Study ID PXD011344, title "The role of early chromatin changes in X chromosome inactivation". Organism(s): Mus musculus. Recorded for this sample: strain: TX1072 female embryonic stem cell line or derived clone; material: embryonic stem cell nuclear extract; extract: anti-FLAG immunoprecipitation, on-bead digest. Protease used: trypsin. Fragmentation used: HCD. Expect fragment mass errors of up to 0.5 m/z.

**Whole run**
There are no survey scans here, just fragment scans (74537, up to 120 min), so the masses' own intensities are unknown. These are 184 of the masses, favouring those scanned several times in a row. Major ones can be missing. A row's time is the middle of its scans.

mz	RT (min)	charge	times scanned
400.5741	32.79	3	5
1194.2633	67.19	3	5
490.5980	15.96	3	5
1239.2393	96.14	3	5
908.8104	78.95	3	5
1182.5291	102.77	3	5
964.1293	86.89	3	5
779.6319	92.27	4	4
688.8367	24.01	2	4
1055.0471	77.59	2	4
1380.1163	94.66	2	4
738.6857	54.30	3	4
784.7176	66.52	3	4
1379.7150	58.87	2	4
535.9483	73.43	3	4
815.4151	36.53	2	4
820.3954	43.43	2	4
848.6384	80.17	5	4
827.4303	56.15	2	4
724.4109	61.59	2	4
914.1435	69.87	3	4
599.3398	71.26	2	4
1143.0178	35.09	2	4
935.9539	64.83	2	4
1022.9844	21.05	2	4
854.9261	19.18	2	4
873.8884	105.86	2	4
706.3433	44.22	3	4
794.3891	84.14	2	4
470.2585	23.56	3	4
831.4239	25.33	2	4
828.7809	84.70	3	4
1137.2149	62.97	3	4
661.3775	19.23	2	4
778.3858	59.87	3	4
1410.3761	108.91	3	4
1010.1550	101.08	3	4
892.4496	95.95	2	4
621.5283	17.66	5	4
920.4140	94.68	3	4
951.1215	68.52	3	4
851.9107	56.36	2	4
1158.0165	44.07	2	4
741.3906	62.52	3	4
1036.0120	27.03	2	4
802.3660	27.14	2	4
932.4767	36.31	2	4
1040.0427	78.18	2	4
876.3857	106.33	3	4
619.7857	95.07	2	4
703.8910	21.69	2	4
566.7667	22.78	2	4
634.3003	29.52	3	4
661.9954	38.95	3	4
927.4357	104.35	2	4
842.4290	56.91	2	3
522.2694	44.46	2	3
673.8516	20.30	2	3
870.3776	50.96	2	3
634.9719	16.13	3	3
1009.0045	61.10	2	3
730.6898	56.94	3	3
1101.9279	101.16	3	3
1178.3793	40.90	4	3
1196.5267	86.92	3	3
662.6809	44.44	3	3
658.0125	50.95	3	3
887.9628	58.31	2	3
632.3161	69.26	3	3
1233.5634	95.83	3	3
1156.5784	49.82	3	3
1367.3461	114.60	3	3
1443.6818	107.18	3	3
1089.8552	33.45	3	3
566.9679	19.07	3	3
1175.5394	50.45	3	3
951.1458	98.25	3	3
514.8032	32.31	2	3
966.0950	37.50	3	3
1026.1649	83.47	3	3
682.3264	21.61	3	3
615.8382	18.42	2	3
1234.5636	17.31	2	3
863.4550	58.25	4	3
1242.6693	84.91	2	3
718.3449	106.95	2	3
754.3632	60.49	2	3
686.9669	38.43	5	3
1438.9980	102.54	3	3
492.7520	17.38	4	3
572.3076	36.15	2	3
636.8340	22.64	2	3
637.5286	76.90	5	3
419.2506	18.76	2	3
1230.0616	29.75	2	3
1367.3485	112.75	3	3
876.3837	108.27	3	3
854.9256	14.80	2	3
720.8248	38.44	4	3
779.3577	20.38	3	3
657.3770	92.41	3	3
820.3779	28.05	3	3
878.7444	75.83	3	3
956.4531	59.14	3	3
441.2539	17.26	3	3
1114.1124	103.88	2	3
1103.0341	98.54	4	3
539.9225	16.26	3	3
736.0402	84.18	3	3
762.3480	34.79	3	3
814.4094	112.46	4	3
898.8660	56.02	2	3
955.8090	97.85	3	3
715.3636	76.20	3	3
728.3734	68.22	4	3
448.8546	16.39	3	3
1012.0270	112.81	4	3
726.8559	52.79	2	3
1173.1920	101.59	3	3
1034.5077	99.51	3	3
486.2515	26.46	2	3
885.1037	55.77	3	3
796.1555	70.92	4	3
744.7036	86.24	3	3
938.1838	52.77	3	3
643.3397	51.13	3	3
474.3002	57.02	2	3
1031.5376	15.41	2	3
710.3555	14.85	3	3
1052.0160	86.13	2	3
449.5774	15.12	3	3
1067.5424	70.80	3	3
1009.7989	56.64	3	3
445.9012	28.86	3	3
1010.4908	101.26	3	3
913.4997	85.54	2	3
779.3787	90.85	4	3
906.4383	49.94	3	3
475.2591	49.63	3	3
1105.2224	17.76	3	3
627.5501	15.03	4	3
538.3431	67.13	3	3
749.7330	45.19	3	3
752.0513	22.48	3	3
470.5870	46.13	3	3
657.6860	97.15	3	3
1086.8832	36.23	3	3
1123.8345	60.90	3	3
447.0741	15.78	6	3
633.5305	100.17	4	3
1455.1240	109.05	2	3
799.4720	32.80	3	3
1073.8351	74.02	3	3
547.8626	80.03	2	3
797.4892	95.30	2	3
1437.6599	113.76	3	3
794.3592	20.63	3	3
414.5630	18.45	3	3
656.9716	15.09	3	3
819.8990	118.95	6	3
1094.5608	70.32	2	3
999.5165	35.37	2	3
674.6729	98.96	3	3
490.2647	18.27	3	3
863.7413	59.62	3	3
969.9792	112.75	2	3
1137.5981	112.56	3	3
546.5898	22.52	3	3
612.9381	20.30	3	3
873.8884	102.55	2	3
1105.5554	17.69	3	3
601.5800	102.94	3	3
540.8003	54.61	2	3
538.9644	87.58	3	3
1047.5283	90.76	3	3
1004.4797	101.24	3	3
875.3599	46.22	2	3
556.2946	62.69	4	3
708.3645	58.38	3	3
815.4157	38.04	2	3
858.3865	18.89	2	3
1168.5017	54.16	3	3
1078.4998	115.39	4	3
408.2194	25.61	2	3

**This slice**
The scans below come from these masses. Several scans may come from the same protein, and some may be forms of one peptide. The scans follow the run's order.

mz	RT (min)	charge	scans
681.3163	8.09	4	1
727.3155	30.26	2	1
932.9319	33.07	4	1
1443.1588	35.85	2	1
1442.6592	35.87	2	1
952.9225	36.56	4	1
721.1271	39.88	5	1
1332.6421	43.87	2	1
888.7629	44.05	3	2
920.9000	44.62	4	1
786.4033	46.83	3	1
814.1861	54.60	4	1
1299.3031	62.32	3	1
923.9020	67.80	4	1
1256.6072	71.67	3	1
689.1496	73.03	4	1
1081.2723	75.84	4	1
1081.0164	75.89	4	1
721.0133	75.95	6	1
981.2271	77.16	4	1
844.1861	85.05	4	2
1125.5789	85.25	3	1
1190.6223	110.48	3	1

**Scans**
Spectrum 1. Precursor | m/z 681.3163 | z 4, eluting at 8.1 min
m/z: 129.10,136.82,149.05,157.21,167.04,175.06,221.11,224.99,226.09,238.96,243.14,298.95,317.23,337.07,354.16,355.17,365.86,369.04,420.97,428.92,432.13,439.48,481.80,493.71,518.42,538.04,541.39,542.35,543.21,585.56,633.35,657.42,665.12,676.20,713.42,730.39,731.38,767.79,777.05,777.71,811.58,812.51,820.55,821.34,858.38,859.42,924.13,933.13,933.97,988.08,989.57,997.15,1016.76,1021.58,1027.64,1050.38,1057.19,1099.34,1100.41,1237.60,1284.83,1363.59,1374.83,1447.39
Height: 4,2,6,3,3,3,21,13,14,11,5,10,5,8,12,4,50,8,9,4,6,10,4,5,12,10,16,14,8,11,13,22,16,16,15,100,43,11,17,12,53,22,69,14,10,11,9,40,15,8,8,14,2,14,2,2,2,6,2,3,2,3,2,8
Top candidate: SPDQRSEPSDHSTQSPQQPSNGSLR [strong, 90%]
From: Tight junction protein 1 (Tjp1, P39447)
Labelled peaks: y1 175.06, y4 432.13, y6 633.35, y6^2 317.23, y7 730.39, y7^2 365.86, y8 858.38, y9^2 493.71, b10 1099.34, b14^2 777.05, b14^3 518.42, b15^2 820.55, b17^2 933.13, b18^2 997.15, b18^3 665.12, b2-H2O 167.04, b14-H2O^2 767.79, b15-H2O^2 811.58, b17-H2O^2 924.13, b18-H2O^2 988.08, y7 isotope 731.38, b10 isotope 1100.41

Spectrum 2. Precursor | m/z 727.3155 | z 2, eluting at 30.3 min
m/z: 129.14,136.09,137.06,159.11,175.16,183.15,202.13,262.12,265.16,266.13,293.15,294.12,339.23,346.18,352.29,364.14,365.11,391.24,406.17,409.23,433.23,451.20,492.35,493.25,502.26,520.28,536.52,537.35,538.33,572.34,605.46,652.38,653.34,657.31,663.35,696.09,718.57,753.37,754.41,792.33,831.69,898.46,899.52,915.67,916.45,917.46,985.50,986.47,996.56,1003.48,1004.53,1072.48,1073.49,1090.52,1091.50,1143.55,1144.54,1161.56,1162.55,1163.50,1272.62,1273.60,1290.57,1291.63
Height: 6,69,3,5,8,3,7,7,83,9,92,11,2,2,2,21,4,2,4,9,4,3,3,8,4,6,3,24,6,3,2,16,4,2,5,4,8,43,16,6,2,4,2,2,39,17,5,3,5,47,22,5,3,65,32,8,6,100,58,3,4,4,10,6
Top candidate: YEASSYTDQFSR [very strong, 99%]
From: a variant or close relative of Tight junction protein 1 (Tjp1, P39447)
Labelled peaks: y1 175.16, y2 262.12, y3 409.23, y4 537.35, y5 652.38, y6 753.37, y7 916.45, y8 1003.48, y8^2 502.26, y9 1090.52, y10 1161.56, y11 1290.57, b2 293.15, b3 364.14, b4 451.20, y3-H2O 391.24, y7-H2O 898.46, y8-H2O 985.50, y8-H2O^2 493.25, y9-H2O 1072.48, y10-H2O 1143.55, y11-H2O 1272.62, y11-NH3 1273.60, b3-H2O 346.18, b4-H2O 433.23, a2 265.16, b3 isotope 365.11, y5 isotope 653.34, y6 isotope 754.41, y8 isotope 1004.53, y9 isotope 1091.50, y10 isotope 1162.55, y11 isotope 1291.63

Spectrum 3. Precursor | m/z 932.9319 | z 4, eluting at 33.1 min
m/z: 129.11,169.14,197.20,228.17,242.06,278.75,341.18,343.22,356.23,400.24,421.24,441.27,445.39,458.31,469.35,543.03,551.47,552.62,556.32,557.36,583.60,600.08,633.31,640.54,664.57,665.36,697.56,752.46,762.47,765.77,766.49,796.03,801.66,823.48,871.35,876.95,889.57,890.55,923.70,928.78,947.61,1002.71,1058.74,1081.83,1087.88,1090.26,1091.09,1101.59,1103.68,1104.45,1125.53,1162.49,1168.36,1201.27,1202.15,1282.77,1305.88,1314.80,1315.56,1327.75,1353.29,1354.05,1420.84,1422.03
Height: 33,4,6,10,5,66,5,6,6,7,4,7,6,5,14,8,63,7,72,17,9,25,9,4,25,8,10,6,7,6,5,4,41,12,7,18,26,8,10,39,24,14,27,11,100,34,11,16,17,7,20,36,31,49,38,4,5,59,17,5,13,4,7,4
Top candidate: KVQIPVSHPDPEPVSDNEDDSYDEEVHDPRAGR [very strong, 99%]
From: Tight junction protein 1 (Tjp1, P39447)
Labelled peaks: y5 556.32, y5^2 278.75, y10^2 583.60, y13^2 765.77, y14^2 823.48, y17^2 1002.71, y19^2 1103.68, y21^3 801.66, y23^2 1314.80, y23^3 876.95, y25^2 1420.84, y25^3 947.61, y29^3 1087.88, y30^3 1125.53, b2 228.17, b3 356.23, b4 469.35, b7 752.46, b8 889.57, b10 1101.59, b10^2 551.47, b11^2 600.08, b12 1327.75, b12^2 664.57, b14^2 762.47, b23^2 1282.77, b28^3 1058.74, y21^2 or y32^3 1201.27, precursor-H2O^4 928.78, y5 isotope 557.36, b8 isotope 890.55

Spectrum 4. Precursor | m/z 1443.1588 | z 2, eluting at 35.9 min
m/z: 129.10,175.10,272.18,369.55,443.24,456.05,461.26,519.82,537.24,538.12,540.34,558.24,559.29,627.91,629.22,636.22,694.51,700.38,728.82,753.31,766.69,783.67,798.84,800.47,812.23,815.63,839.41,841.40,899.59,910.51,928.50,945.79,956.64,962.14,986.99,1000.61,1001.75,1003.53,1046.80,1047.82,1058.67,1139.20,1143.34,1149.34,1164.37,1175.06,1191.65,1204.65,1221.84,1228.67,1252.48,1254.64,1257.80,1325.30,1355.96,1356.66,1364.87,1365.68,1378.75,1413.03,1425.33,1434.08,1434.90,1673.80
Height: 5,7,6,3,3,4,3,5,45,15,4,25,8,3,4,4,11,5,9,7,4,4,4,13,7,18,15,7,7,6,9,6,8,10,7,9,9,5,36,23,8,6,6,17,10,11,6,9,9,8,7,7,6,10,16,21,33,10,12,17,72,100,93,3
Top candidate: QASRDLEQPSYRYEASSYTDQFSR with an M+1 precursor [strong, 90%]
From: a variant or close relative of Tight junction protein 1 (Tjp1, P39447)
Labelled peaks: y1 175.10, y4 537.24, y6 753.31, y8 1003.53, y19^2 1164.37, y20^2 1221.84, y23^2 1378.75, b4 443.24, b5 558.24, b7 800.47, b8 928.50, b23^2 1355.96, y10-H2O 1143.34, b5-H2O 540.34, b8-H2O 910.51, y4 isotope 538.12, b5 isotope 559.29

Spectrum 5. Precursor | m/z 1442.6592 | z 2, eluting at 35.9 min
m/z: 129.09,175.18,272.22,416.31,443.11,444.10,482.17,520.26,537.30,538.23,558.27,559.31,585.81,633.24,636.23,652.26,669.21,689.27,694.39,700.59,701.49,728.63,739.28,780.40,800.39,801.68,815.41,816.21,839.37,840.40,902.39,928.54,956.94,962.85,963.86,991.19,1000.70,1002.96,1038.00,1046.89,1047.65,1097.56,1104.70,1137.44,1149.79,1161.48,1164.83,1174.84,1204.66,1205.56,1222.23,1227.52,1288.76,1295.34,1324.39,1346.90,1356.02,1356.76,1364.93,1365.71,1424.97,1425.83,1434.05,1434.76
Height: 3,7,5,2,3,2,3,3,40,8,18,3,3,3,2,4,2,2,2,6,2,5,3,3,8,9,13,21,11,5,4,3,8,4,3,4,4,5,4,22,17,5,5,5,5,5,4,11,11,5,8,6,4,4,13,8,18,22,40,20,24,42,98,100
Compared with scan 2, this peptide measures about 1430.69 Da heavier. The peaks in common include that scan's y1, y4, y5 and y10.
Top candidate: QASRDLEQPSYRYEASSYTDQFSR [strong, 90%]
From: a variant or close relative of Tight junction protein 1 (Tjp1, P39447)
Labelled peaks: y1 175.18, y4 537.30, y5 652.26, y10 1161.48, b4 443.11, b5 558.27, b7 800.39, b8 928.54, b20^2 1174.84, b23^2 1356.02, y4-NH3 520.26, precursor-H2O^2 1434.05, y4 isotope 538.23, b5 isotope 559.31

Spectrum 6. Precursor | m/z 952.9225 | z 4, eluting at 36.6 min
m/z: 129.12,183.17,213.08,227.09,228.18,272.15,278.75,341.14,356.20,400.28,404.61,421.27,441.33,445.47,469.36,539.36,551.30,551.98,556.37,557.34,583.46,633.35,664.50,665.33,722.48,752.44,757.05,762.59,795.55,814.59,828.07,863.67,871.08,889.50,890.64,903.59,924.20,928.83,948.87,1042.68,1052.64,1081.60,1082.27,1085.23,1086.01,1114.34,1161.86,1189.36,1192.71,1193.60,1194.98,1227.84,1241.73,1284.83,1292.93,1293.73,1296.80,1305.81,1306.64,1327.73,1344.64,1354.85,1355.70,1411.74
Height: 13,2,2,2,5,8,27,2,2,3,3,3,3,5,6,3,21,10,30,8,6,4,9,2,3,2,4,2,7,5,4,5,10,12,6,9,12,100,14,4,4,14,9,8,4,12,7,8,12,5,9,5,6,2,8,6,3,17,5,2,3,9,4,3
Against scan 3, this peptide measures about 79.96 Da heavier. The peaks in common include scan 3's b7, b8, b10^2, b12, b12^2, y5, y5^2 and y10^2. Moved by the same mass, divided by the ion's charge: that scan's y23^2 to 1354.85, y23^3 to 903.59, y29^3 to 1114.34.
Top candidate: KVQIPVSHPDPEPVSDNEDDS[Phospho]YDEEVHDPRAGR [moderate, 80%]; else KVQIPVSHPDPEPVSDNEDDSY[Phospho]DEEVHDPRAGR [very weak, 15%]
These differ only in where the modification sits.
From: Tight junction protein 1 (Tjp1, P39447)
Labelled peaks for the first candidate: y5 556.37, y5^2 278.75, y10^2 583.46, y12^2 722.48, y21^2 1241.73, y23^2 1354.85, y23^3 903.59, y28^3 1082.27, y29^3 1114.34, b2 228.18, b3 356.20, b4 469.36, b7 752.44, b8 889.50, b10^2 551.30, b12 1327.73, b12^2 664.50, y5-NH3 539.36, y14-H3PO4^2 814.59, y25-H3PO4^2 1411.74, y22^3 or y23-H3PO4^3 871.08, b28^3 or b29-H3PO4^3 1085.23, y21-H3PO4^2 or y20^2 1192.71, y32-H3PO4^3 or y31^3 1194.98, y23-H3PO4^2 or y22^2 1305.81, precursor-H3PO4^4 928.83, y5 isotope 557.34, b8 isotope 890.64

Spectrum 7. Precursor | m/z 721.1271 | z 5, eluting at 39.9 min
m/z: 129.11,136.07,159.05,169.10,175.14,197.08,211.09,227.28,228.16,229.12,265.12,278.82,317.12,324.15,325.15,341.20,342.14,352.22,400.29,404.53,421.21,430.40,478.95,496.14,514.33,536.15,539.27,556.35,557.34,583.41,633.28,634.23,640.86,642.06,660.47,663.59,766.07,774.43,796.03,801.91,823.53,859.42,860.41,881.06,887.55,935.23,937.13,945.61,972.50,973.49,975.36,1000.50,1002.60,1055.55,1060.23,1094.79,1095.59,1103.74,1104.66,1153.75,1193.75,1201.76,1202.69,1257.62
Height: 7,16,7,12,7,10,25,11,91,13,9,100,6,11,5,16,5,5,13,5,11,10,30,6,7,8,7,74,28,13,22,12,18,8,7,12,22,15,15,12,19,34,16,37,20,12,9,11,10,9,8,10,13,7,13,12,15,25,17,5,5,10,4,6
Top candidate: VQIPVSHPDPEPVSDNEDDSYDEEVHDPRAGR with an M+1 precursor [weak, 55%]; else VQIPVSHPDPEPVSDN[Deamidated]EDDSYDEEVHDPRAGR [very weak, 25%]; else anything else [very weak, 20%]
The extra dalton could be deamidation or an isotope peak.
From: Tight junction protein 1 (Tjp1, P39447), if the peptide is right
Labelled peaks for the first candidate: y1 175.14, y5 556.35, y5^2 278.82, y10^2 583.41, y11^2 640.86, y13^2 766.07, y14^2 823.53, y15^2 881.06, y16^2 945.61, y17^2 1002.60, y18^2 1060.23, y19^2 1103.74, y21^2 1201.76, b2 228.16, b3 341.20, b10^2 536.15, y5-NH3 539.27, b2-NH3 211.09, b3-NH3 324.15, imm Y 136.07, y5 isotope 557.34

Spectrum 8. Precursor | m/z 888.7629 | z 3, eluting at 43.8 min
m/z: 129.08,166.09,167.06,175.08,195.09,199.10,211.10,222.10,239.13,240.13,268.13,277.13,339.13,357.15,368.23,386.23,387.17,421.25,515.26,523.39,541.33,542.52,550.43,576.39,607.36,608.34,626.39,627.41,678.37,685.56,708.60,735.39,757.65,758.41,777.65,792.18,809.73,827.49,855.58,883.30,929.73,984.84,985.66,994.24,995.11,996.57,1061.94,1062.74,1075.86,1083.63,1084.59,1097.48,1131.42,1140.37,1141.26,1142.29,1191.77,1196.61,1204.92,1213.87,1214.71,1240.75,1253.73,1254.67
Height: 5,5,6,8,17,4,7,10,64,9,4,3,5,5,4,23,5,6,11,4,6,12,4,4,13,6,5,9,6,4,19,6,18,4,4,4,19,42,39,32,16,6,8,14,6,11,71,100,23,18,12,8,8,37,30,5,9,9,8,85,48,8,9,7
Top candidate: THFEYEKESPYGLSFNKGEVFR [very strong, 99%]
From: Tight junction protein 1 (Tjp1, P39447)
Labelled peaks: y1 175.08, y3 421.25, y4 550.43, y5 607.36, y8 996.57, y9 1083.63, y9^2 542.52, y10 1196.61, y11 1253.73, y11^2 627.41, y13^2 757.65, y16^2 929.73, y17^2 994.24, y18^2 1075.86, y19^2 1140.37, y20^2 1213.87, y20^3 809.73, y21^3 855.58, b2 239.13, b3 386.23, b4 515.26, b5 678.37, b9^2 576.39, b2-NH3 222.10, b3 isotope 387.17, y5 isotope 608.34, y9 isotope 1084.59, y11 isotope 1254.67

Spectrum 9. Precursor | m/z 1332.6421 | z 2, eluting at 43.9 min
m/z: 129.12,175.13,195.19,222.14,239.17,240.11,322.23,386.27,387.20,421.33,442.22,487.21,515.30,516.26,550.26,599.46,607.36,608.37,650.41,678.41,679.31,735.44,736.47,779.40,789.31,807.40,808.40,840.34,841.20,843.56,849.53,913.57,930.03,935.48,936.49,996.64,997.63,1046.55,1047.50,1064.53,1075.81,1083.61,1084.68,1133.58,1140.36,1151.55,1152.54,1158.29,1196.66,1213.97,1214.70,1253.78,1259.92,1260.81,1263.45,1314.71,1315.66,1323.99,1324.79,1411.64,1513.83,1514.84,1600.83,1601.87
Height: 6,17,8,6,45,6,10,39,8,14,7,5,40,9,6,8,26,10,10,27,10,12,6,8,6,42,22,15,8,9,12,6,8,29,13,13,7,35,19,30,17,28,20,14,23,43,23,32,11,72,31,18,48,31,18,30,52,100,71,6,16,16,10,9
The same neutral mass as scan 8, in a different charge state and at about the same time. The peaks in common include that scan's y5, y8, y9, y10, y11, y18^2, y19^2 and y20^2.
Top candidate: THFEYEKESPYGLSFNKGEVFR [very strong, 99%]
From: Tight junction protein 1 (Tjp1, P39447)
Labelled peaks: y1 175.13, y2 322.23, y3 421.33, y4 550.26, y5 607.36, y6 735.44, y7 849.53, y8 996.64, y9 1083.61, y10 1196.66, y11 1253.78, y13 1513.83, y14 1600.83, y18^2 1075.81, y19^2 1140.36, y20^2 1213.97, b2 239.17, b3 386.27, b4 515.30, b5 678.41, b6 807.40, b7 935.48, b8 1064.53, b9 1151.55, b11 1411.64, b2-NH3 222.14, b6-H2O 789.31, b8-H2O 1046.55, b9-H2O 1133.58, a4 487.21, a5 650.41, a6 779.40, precursor-H2O^2 1323.99, b3 isotope 387.20, b4 isotope 516.26, y5 isotope 608.37, b5 isotope 679.31, y6 isotope 736.47, b6 isotope 808.40, b7 isotope 936.49, y8 isotope 997.63, y9 isotope 1084.68, b9 isotope 1152.54, y13 isotope 1514.84, y14 isotope 1601.87

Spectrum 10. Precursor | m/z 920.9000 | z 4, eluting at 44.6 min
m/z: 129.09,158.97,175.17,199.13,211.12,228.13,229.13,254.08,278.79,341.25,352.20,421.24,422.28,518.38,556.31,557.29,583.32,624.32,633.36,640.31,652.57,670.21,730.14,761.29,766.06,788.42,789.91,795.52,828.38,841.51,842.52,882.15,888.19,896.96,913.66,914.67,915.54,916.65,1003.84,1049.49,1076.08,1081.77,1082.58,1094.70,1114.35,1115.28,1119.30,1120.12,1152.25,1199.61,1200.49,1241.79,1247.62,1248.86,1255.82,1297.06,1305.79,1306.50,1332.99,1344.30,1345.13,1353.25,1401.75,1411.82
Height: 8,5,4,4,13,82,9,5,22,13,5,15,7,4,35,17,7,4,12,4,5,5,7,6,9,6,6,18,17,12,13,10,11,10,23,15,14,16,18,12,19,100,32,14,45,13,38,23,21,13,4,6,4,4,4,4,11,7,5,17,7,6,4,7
Compared with scan 3, this peptide measures about 48.13 Da lighter. The peaks in common include scan 3's y5, y5^2, y10^2 and y13^2.
Top candidate: VQIPVSHPDPEPVS[Phospho]DNEDDSYDEEVHDPRAGR [moderate, 70%]; else VQIPVSHPDPEPVSDNEDDSY[Phospho]DEEVHDPRAGR [very weak, 15%]; else anything else [very weak, 15%]
These differ only in where the modification sits.
From: Tight junction protein 1 (Tjp1, P39447)
Labelled peaks for the first candidate: y1 175.17, y5 556.31, y5^2 278.79, y10^2 583.32, y13^2 766.06, y21^2 1241.79, y21^3 828.38, y29^3 1114.35, b2 228.13, b3 341.25, b6 624.32, b7 761.29, b11 1199.61, b19^2 1076.08, y19-H3PO4^2 1094.70, y19-H3PO4^3 730.14, y22-H2O^2 1297.06, b2-NH3 211.12, b4-NH3 421.24, b8-NH3 841.51, y28^3 or y29-H3PO4^3 1081.77, b20^2 or y30-H3PO4^3 1119.30, b21-H3PO4^2 or y30^3 1152.25, y23-H3PO4^2 or y22^2 1305.79, precursor-H2O^4 916.65, y5 isotope 557.29, b11 isotope 1200.49

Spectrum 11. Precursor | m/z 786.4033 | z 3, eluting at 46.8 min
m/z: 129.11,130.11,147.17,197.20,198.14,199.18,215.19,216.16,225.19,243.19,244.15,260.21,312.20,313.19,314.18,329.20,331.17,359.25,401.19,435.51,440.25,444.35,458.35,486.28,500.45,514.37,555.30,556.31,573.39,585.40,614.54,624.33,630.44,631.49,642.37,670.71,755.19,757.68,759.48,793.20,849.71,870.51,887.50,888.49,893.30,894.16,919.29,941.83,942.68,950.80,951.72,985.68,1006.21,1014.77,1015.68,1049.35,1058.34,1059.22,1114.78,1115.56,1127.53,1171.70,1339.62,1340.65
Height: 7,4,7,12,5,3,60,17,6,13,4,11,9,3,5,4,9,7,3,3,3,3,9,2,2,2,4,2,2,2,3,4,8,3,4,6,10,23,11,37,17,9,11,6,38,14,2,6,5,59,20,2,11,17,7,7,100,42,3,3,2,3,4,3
Top candidate: EISQDSLAARDGNIQEGDVVLK [very strong, 99%]
From: Tight junction protein 1 (Tjp1, P39447)
Labelled peaks: y1 147.17, y2 260.21, y3 359.25, y4 458.35, y6 630.44, y7 759.48, y8 887.50, y8^2 444.35, y11 1171.70, y14^2 757.68, y15^2 793.20, y16^2 849.71, y19^2 1014.77, y20^2 1058.34, b2 243.19, y1-H2O 129.11, y8-NH3 870.51, b2-H2O 225.19, b3-H2O 312.20, b4-H2O 440.25, b6-H2O 642.37, a2 215.19, y17^2 or b17^2 893.30, y18^2 or b18^2 950.80, y6 isotope 631.49, y8 isotope 888.49

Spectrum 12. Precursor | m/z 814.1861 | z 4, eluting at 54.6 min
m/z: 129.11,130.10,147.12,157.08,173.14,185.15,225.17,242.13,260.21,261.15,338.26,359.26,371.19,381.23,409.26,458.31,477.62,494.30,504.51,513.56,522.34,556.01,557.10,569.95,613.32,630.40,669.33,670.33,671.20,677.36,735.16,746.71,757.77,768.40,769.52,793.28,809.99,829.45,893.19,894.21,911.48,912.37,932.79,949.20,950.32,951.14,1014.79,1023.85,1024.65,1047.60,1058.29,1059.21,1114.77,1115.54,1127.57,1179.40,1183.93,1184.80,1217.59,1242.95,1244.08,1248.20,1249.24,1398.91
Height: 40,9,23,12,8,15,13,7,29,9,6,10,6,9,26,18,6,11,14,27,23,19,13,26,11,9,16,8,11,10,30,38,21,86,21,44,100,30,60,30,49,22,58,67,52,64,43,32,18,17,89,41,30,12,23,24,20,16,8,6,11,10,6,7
Top candidate: LASHIFVKEISQDSLAARDGN[Deamidated]IQEGDVVLK [weak, 50%]; else LASHIFVKEISQDSLAARDGNIQEGDVVLK with an M+1 precursor [very weak, 30%]; else LASHIFVKEISQDSLAARDGNIQ[Deamidated]EGDVVLK [very weak, 5%]; else anything else [very weak, 15%]
From: Tight junction protein 1 (Tjp1, P39447)
Labelled peaks for the first candidate: y1 147.12, y2 260.21, y3 359.26, y4 458.31, y6 630.40, y15^2 793.28, y17^2 893.19, y18^2 951.14, y19^2 1014.79, y20^2 1058.29, y21^2 1114.77, y23^2 1244.08, y23^3 829.45, y25^3 911.48, y26^3 949.20, y28^3 1023.85, y29^3 1047.60, b2 185.15, b4 409.26, b5 522.34, b6 669.33, b7 768.40, b9^2 513.56, b10^2 569.95, b13^2 735.16, b21^2 1127.57, b23^2 1248.20, b26^2 1398.91, b26^3 932.79, y1-H2O 129.11, y2-H2O 242.13, y7-H2O^2 371.19, a2 157.08, a4 381.23, a5 494.30, b11^2 or y6-NH3 613.32, b12^2 or y19^3 677.36, precursor-H2O^4 809.99, b6 isotope 670.33, b7 isotope 769.52

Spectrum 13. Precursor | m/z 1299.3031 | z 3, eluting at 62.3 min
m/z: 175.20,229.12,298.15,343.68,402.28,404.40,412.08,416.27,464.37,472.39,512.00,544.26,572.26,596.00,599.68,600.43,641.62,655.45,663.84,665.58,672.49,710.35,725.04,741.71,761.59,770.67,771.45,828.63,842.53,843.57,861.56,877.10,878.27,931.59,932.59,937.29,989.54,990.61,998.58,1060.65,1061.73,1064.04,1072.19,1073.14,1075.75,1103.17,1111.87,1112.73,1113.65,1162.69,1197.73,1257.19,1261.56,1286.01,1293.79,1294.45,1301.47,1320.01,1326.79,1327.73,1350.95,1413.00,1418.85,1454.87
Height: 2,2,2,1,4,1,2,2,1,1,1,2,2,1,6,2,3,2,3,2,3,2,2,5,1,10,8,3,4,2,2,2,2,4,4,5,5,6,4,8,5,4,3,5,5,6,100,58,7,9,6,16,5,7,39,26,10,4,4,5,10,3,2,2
Top candidate: GGPAEGQLQENDRVAMVNGVSMDNVEHAFAVQQLRK with an M+1 precursor [very weak, 35%]; else GGPAEGQLQENDRVAMVN[Deamidated]GVSMDNVEHAFAVQQLRK [very weak, 25%]; else GGPAEGQLQENDRVAMVNGVSMDN[Deamidated]VEHAFAVQQLRK [very weak, 15%]; else GGPAEGQLQENDR[Deamidated]VAMVNGVSMDNVEHAFAVQQLRK [very weak, 5%]; else anything else [very weak, 20%]
From: Tight junction protein 1 (Tjp1, P39447), if the peptide is right
Labelled peaks for the first candidate: y3 416.27, y4 544.26, y5 672.49, y7 842.53, y8 989.54, y9 1060.65, y10 1197.73, y11 1326.79, y11^2 663.84, y13^2 770.67, y19^2 1072.19, b5 412.08, b8 710.35, b17^2 877.10, b22-H2O^2 or b32-H2O^3 1111.87, precursor-NH3^3 1293.79, y7 isotope 843.57, y9 isotope 1061.73

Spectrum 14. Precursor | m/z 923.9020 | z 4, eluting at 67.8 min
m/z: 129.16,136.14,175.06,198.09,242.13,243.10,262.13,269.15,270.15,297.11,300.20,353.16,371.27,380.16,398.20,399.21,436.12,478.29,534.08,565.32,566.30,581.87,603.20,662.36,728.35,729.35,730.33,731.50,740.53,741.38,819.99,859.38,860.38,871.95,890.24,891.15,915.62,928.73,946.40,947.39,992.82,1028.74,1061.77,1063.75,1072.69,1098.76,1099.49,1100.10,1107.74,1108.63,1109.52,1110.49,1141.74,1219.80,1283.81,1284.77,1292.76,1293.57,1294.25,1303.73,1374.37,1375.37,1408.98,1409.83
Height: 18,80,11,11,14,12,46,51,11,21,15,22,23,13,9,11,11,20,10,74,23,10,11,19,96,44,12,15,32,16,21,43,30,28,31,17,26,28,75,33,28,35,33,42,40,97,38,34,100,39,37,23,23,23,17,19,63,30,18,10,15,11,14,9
Top candidate: unidentified

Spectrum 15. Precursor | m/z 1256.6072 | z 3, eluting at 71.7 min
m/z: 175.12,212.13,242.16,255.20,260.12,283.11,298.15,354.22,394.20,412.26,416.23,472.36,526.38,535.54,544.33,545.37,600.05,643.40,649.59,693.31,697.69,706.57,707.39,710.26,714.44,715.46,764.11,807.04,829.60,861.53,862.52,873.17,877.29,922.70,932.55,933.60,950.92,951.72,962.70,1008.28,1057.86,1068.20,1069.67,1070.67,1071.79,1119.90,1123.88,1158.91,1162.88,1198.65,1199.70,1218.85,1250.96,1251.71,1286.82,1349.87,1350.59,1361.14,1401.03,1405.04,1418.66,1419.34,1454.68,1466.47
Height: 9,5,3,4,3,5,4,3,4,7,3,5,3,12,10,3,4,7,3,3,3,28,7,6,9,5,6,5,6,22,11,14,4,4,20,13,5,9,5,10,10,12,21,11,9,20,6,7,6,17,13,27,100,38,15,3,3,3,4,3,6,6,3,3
Top candidate: GGPAEGQLQENDRVAMVN[Deamidated]GVSMDNVEHAFAVQQLR [moderate, 65%]; else GGPAEGQLQENDRVAMVNGVSMDNVEHAFAVQQLR with an M+1 precursor [very weak, 10%]; else GGPAEGQLQENDR[Deamidated]VAMVNGVSMDNVEHAFAVQQLR [very weak, 5%]; else anything else [very weak, 20%]
From: Tight junction protein 1 (Tjp1, P39447), if the peptide is right
Labelled peaks for the first candidate: y1 175.12, y3 416.23, y4 544.33, y5 643.40, y6 714.44, y7 861.53, y8 932.55, y9 1069.67, y9^2 535.54, y10 1198.65, y10^2 600.05, y11^2 649.59, y12^2 706.57, y13^2 764.11, y14^2 829.60, y15^2 873.17, y16^2 922.70, y17^2 950.92, y18^2 1008.28, y23^2 1286.82, y30^3 1119.90, y33^3 1218.85, b3 212.13, b4 283.11, b5 412.26, b8 710.26, b27^2 1418.66, b5-H2O 394.20, b8-NH3 693.31, a4 255.20, y19^2 or y28^3 1057.86, precursor-H2O^3 1250.96, y4 isotope 545.37, y6 isotope 715.46, y7 isotope 862.52, y8 isotope 933.60, y9 isotope 1070.67, y10 isotope 1199.70

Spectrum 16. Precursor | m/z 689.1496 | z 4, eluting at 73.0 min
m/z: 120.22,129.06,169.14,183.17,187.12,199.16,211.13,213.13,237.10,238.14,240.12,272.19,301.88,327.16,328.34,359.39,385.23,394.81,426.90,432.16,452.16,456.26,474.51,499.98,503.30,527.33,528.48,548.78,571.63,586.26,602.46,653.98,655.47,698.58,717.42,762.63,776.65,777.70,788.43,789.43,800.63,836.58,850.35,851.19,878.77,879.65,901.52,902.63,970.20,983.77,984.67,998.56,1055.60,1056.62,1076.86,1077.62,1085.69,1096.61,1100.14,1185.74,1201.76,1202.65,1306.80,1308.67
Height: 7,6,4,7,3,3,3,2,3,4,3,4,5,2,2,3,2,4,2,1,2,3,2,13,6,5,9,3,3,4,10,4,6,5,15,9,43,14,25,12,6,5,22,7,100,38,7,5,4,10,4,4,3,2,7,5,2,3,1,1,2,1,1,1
Top candidate: VVLREAGFLRPVTIFGPIADVAREK [very strong, 99%]
From: Tight junction protein 1 (Tjp1, P39447)
Labelled peaks: y4 503.30, y5 602.46, y5^2 301.88, y6 717.42, y6^2 359.39, y7 788.43, y7^2 394.81, y8 901.52, y9 998.56, y9^2 499.98, y10 1055.60, y10^2 528.48, b2 199.16, b14^2 776.65, b15^2 850.35, b16^2 878.77, b18^2 983.77, b20^2 1076.86, y1-H2O 129.06, imm F 120.22, y7 isotope 789.43, y8 isotope 902.63, y10 isotope 1056.62

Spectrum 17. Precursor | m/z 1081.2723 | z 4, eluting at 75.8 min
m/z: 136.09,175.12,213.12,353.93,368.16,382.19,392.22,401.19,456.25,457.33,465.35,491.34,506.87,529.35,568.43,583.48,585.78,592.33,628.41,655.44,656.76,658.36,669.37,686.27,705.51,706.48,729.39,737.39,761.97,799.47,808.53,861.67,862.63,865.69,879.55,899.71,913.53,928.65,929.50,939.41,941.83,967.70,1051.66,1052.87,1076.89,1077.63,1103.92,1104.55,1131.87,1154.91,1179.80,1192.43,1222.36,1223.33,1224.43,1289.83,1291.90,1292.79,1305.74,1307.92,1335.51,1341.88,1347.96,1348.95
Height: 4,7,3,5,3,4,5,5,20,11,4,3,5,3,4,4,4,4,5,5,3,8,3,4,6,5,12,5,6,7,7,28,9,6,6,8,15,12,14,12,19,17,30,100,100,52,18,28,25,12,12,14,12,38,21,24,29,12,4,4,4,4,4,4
Top candidate: DERATLLNVPDLSDSIHSANASERDDISEIQSLASDHSGR with an M+1 precursor [strong, 95%]
From: Tight junction protein 1 (Tjp1, P39447)
Labelled peaks: y1 175.12, y4 456.25, y6 658.36, y7 729.39, y9 929.50, y9^2 465.35, y10^2 529.35, y11^2 585.78, y16^2 865.69, y22^2 1179.80, y23^2 1223.33, y24^2 1291.90, y31^3 1103.92, b3 401.19, b6 686.27, b7 799.47, b8 913.53, b9^2 506.87, b17^2 939.41, b26^3 941.83, b31^3 1131.87, y24^3 or b16-H2O^2 861.67, y19^2 or b29^3 1051.66, precursor-H2O^4 1076.89

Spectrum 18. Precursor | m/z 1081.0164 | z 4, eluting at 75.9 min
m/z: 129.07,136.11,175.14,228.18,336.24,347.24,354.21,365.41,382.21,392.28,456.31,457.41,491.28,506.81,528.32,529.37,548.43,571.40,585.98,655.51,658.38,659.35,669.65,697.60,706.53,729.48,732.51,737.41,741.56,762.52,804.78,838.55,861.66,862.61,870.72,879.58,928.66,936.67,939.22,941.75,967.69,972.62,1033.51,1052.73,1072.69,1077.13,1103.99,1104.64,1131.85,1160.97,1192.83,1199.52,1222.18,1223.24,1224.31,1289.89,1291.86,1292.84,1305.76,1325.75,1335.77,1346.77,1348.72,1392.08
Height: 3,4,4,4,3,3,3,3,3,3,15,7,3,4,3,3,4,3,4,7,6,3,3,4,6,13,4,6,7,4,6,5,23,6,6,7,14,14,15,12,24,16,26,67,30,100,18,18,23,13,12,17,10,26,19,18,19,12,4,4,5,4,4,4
Top candidate: DERATLLNVPDLSDSIHSANASERDDISEIQSLASDHSGR [strong, 90%]
From: Tight junction protein 1 (Tjp1, P39447)
Labelled peaks: y1 175.14, y4 456.31, y5 571.40, y6 658.38, y7 729.48, y7^2 365.41, y10^2 529.37, y11^2 585.98, y23^2 1223.24, y24^2 1291.86, y29^3 1033.51, y31^3 1103.99, b9^2 506.81, b16^2 870.72, b17^2 939.22, b26^3 941.75, b31^3 1131.85, b32^3 1160.97, b34^3 1222.18, y24^3 or b16-H2O^2 861.66, y6 isotope 659.35

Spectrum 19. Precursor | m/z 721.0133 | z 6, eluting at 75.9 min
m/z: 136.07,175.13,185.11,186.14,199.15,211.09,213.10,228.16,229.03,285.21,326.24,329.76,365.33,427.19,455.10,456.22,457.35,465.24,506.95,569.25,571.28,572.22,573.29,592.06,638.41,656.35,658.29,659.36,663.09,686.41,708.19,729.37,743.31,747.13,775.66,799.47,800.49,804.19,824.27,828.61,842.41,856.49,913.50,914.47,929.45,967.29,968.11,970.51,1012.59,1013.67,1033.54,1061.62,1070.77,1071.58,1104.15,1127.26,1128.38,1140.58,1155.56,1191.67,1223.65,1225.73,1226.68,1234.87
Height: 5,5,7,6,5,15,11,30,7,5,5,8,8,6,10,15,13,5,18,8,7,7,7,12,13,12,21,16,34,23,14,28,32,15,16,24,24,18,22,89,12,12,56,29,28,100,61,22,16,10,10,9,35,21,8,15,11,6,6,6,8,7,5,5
Same neutral mass as scan 18, at another charge and at about the same time. Recurring here: scan 18's b9^2, y1, y4, y5, y6, y7, y7^2 and y29^3.
Top candidate: DERATLLNVPDLSDSIHSANASERDDISEIQSLASDHSGR [strong, 90%]
From: Tight junction protein 1 (Tjp1, P39447)
Labelled peaks: y1 175.13, y4 456.22, y5 571.28, y6 658.29, y6^2 329.76, y7 729.37, y7^2 365.33, y8 842.41, y9 929.45, y9^2 465.24, y29^3 1033.54, b5 573.29, b6 686.41, b7 799.47, b8 913.50, b9 1012.59, b9^2 506.95, b8 isotope 914.47, b9 isotope 1013.67

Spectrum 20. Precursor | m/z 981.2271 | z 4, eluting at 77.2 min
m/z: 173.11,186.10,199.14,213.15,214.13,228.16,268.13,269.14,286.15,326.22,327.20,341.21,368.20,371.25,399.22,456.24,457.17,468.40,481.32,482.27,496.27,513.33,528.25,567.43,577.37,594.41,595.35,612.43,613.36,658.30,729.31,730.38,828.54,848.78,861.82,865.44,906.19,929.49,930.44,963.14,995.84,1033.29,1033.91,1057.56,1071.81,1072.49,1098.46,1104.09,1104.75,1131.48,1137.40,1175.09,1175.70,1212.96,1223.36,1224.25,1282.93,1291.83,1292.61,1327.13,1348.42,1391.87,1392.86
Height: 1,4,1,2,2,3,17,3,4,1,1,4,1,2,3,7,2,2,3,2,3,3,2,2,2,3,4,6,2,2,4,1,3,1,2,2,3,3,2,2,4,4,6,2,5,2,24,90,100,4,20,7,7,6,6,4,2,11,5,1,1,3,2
Top candidate: ATLLNVPDLSDSIHSANASERDDISEIQSLASDHSGR with an M+1 precursor [strong, 85%]; else anything else [very weak, 15%]
From: Tight junction protein 1 (Tjp1, P39447)
Labelled peaks: y4 456.24, y7 729.31, y9 929.49, y10 1057.56, y23^2 1223.36, y24^2 1291.83, y26^2 1391.87, y29^3 1033.29, y31^3 1104.09, y33^3 1175.09, b3 286.15, b4 399.22, b5 513.33, b6 612.43, b3-H2O 268.13, b5-NH3 496.27, b6-H2O 594.41, b6-NH3 595.35, y4 isotope 457.17, b6 isotope 613.36, y7 isotope 730.38, y9 isotope 930.44

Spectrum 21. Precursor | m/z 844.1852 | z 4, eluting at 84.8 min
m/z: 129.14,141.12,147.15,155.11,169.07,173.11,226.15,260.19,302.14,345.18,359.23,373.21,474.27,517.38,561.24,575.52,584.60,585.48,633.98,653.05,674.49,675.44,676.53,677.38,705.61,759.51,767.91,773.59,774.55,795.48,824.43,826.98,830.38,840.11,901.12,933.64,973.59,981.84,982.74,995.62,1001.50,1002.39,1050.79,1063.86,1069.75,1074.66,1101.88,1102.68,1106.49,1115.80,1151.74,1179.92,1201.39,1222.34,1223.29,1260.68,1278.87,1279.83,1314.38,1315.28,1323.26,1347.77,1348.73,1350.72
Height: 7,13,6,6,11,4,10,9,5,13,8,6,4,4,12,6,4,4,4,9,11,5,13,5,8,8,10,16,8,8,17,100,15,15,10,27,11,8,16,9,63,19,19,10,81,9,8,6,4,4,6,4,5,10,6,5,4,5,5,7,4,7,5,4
Top candidate: APGFGFGIAISGGRDNPHFQSGETSIVISDVLK [very strong, 99%]
From: Tight junction protein 1 (Tjp1, P39447)
Labelled peaks: y1 147.15, y2 260.19, y3 359.23, y4 474.27, y5 561.24, y7 773.59, y9 973.59, y10 1074.66, y12 1260.68, y13 1347.77, y23^2 1222.34, y24^2 1278.87, y25^2 1314.38, y29^3 1001.50, b2 169.07, b3 226.15, b4 373.21, b16^2 759.51, b20^3 676.53, b25^3 830.38, b27^2 1350.72, b27^3 901.12, y1-H2O 129.14, a2 141.12, a4 345.18, y6 or y13^2 674.49, y7 isotope 774.55, y13 isotope 1348.73

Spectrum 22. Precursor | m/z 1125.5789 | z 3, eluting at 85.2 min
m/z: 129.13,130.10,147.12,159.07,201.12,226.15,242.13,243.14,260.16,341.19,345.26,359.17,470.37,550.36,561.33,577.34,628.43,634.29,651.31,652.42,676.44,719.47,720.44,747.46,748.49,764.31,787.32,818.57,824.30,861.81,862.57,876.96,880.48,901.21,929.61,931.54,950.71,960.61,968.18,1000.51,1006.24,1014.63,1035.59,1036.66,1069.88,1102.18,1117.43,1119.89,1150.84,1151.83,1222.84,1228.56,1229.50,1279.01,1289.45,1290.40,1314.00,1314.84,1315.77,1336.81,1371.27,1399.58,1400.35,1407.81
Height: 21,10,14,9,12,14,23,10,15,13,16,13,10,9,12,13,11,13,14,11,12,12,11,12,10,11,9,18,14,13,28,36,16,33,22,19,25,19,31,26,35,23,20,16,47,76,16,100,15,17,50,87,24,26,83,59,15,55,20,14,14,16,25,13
Against scan 21, the neutral mass is about 1.00 Da heavier. The peaks in common include that scan's b3, b27^3, y1, y2, y3, y5, y24^2 and y25^2.
Top candidate: APGFGFGIAISGGRDN[Deamidated]PHFQSGETSIVISDVLK [moderate, 70%]; else anything else [very weak, 30%]
From: Tight junction protein 1 (Tjp1, P39447), if the peptide is right
Labelled peaks: y1 147.12, y2 260.16, y3 359.17, y5 561.33, y16^2 880.48, y21^2 1150.84, y23^2 1222.84, y24^2 1279.01, y25^2 1314.84, y26^2 1371.27, y31^3 1069.88, y32^3 1102.18, b3 226.15, b6 577.34, b7 634.29, b8 747.46, b9 818.57, b10 931.54, b19^2 950.71, b20^2 1014.63, b27^3 901.21, b28^2 1407.81, b29^3 968.18, y1-H2O 129.13, y2-H2O 242.13, y3-H2O 341.19, b18^2 or y25^3 876.96, precursor-H2O^3 1119.89

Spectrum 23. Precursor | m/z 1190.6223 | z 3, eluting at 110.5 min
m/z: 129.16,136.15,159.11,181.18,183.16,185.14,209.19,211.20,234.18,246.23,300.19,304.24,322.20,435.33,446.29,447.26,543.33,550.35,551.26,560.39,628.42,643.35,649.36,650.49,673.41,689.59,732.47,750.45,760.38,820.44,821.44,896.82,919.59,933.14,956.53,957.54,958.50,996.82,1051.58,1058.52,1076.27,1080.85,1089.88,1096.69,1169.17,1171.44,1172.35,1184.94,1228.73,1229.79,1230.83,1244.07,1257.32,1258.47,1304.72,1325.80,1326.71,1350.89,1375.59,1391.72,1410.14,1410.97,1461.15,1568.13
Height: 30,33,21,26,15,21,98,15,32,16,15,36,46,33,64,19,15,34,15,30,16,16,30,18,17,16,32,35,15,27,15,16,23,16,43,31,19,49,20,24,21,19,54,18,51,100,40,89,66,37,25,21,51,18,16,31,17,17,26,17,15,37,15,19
Top candidate: HALLDVTPN[Deamidated]AVDRLNYAQWYPIVVFLNPDSK [very weak, 35%]; else HALLDVTPNAVDRLNYAQWYPIVVFLNPDSK with an M+1 precursor [very weak, 25%]; else HALLDVTPNAVDRLN[Deamidated]YAQWYPIVVFLNPDSK [very weak, 20%]; else HALLDVTPNAVDRLNYAQ[Deamidated]WYPIVVFLNPDSK [very weak, 15%]
From: Tight junction protein 1 (Tjp1, P39447)
Labelled peaks for the first candidate: y2 234.18, y4 446.29, y5 560.39, y6 673.41, y7 820.44, y8 919.59, y11 1228.73, y12 1391.72, y22^2 1304.72, y24^2 1410.97, y25^2 1461.15, b2 209.19, b3 322.20, b4 435.33, b5 550.35, b6 649.36, b7 750.45, b17^2 933.14, b18^2 996.82, b19^2 1089.88, b20^2 1171.44, b24^2 1375.59, y1-H2O 129.16, y5-NH3 543.33, b3-H2O 304.24, b7-H2O 732.47, a2 181.18, precursor-H2O^3 1184.94, imm Y 136.15, imm W 159.11, y4 isotope 447.26, b5 isotope 551.26, y7 isotope 821.44, y11 isotope 1229.79

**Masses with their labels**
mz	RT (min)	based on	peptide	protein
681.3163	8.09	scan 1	SPDQRSEPSDHSTQSPQQPSNGSLR	Tjp1
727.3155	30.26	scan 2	YEASSYTDQFSR	a variant or close relative of Tjp1
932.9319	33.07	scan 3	KVQIPVSHPDPEPVSDNEDDSYDEEVHDPRAGR	Tjp1
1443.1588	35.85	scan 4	QASRDLEQPSYRYEASSYTDQFSR with an M+1 precursor	a variant or close relative of Tjp1
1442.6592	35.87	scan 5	QASRDLEQPSYRYEASSYTDQFSR	a variant or close relative of Tjp1
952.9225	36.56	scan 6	KVQIPVSHPDPEPVSDNEDDS[Phospho]YDEEVHDPRAGR (site uncertain)	Tjp1
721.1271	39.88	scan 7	VQIPVSHPDPEPVSDNEDDSYDEEVHDPRAGR with an M+1 precursor (uncertain)	Tjp1, if the peptide is right
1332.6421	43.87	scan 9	THFEYEKESPYGLSFNKGEVFR	Tjp1
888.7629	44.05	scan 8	THFEYEKESPYGLSFNKGEVFR	Tjp1
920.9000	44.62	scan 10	VQIPVSHPDPEPVS[Phospho]DNEDDSYDEEVHDPRAGR (site uncertain)	Tjp1
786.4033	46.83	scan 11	EISQDSLAARDGNIQEGDVVLK	Tjp1
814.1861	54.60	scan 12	LASHIFVKEISQDSLAARDGN[Deamidated]IQEGDVVLK (modification uncertain)	Tjp1
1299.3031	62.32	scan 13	GGPAEGQLQENDRVAMVNGVSMDNVEHAFAVQQLRK with an M+1 precursor (only a guess)	Tjp1, if the peptide is right
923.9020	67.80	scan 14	no label	-
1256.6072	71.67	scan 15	GGPAEGQLQENDRVAMVN[Deamidated]GVSMDNVEHAFAVQQLR (uncertain)	Tjp1, if the peptide is right
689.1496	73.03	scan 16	VVLREAGFLRPVTIFGPIADVAREK	Tjp1
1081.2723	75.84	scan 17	DERATLLNVPDLSDSIHSANASERDDISEIQSLASDHSGR with an M+1 precursor	Tjp1
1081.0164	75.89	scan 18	DERATLLNVPDLSDSIHSANASERDDISEIQSLASDHSGR	Tjp1
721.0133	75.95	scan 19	DERATLLNVPDLSDSIHSANASERDDISEIQSLASDHSGR	Tjp1
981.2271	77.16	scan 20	ATLLNVPDLSDSIHSANASERDDISEIQSLASDHSGR with an M+1 precursor	Tjp1
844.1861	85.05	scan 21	APGFGFGIAISGGRDNPHFQSGETSIVISDVLK	Tjp1
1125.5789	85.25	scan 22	APGFGFGIAISGGRDN[Deamidated]PHFQSGETSIVISDVLK (uncertain)	Tjp1, if the peptide is right
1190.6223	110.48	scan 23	HALLDVTPN[Deamidated]AVDRLNYAQWYPIVVFLNPDSK (modification uncertain)	Tjp1

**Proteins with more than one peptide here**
- Scans 1, 2, 3, 4, 5, 6, 8, 9, 10, 11, 12, 16, 17, 18, 19, 20, 21 and 23: 13 peptides of Tight junction protein 1 (Tjp1, P39447) or of its close relatives. Scans 7, 13, 15 and 22 may belong here too.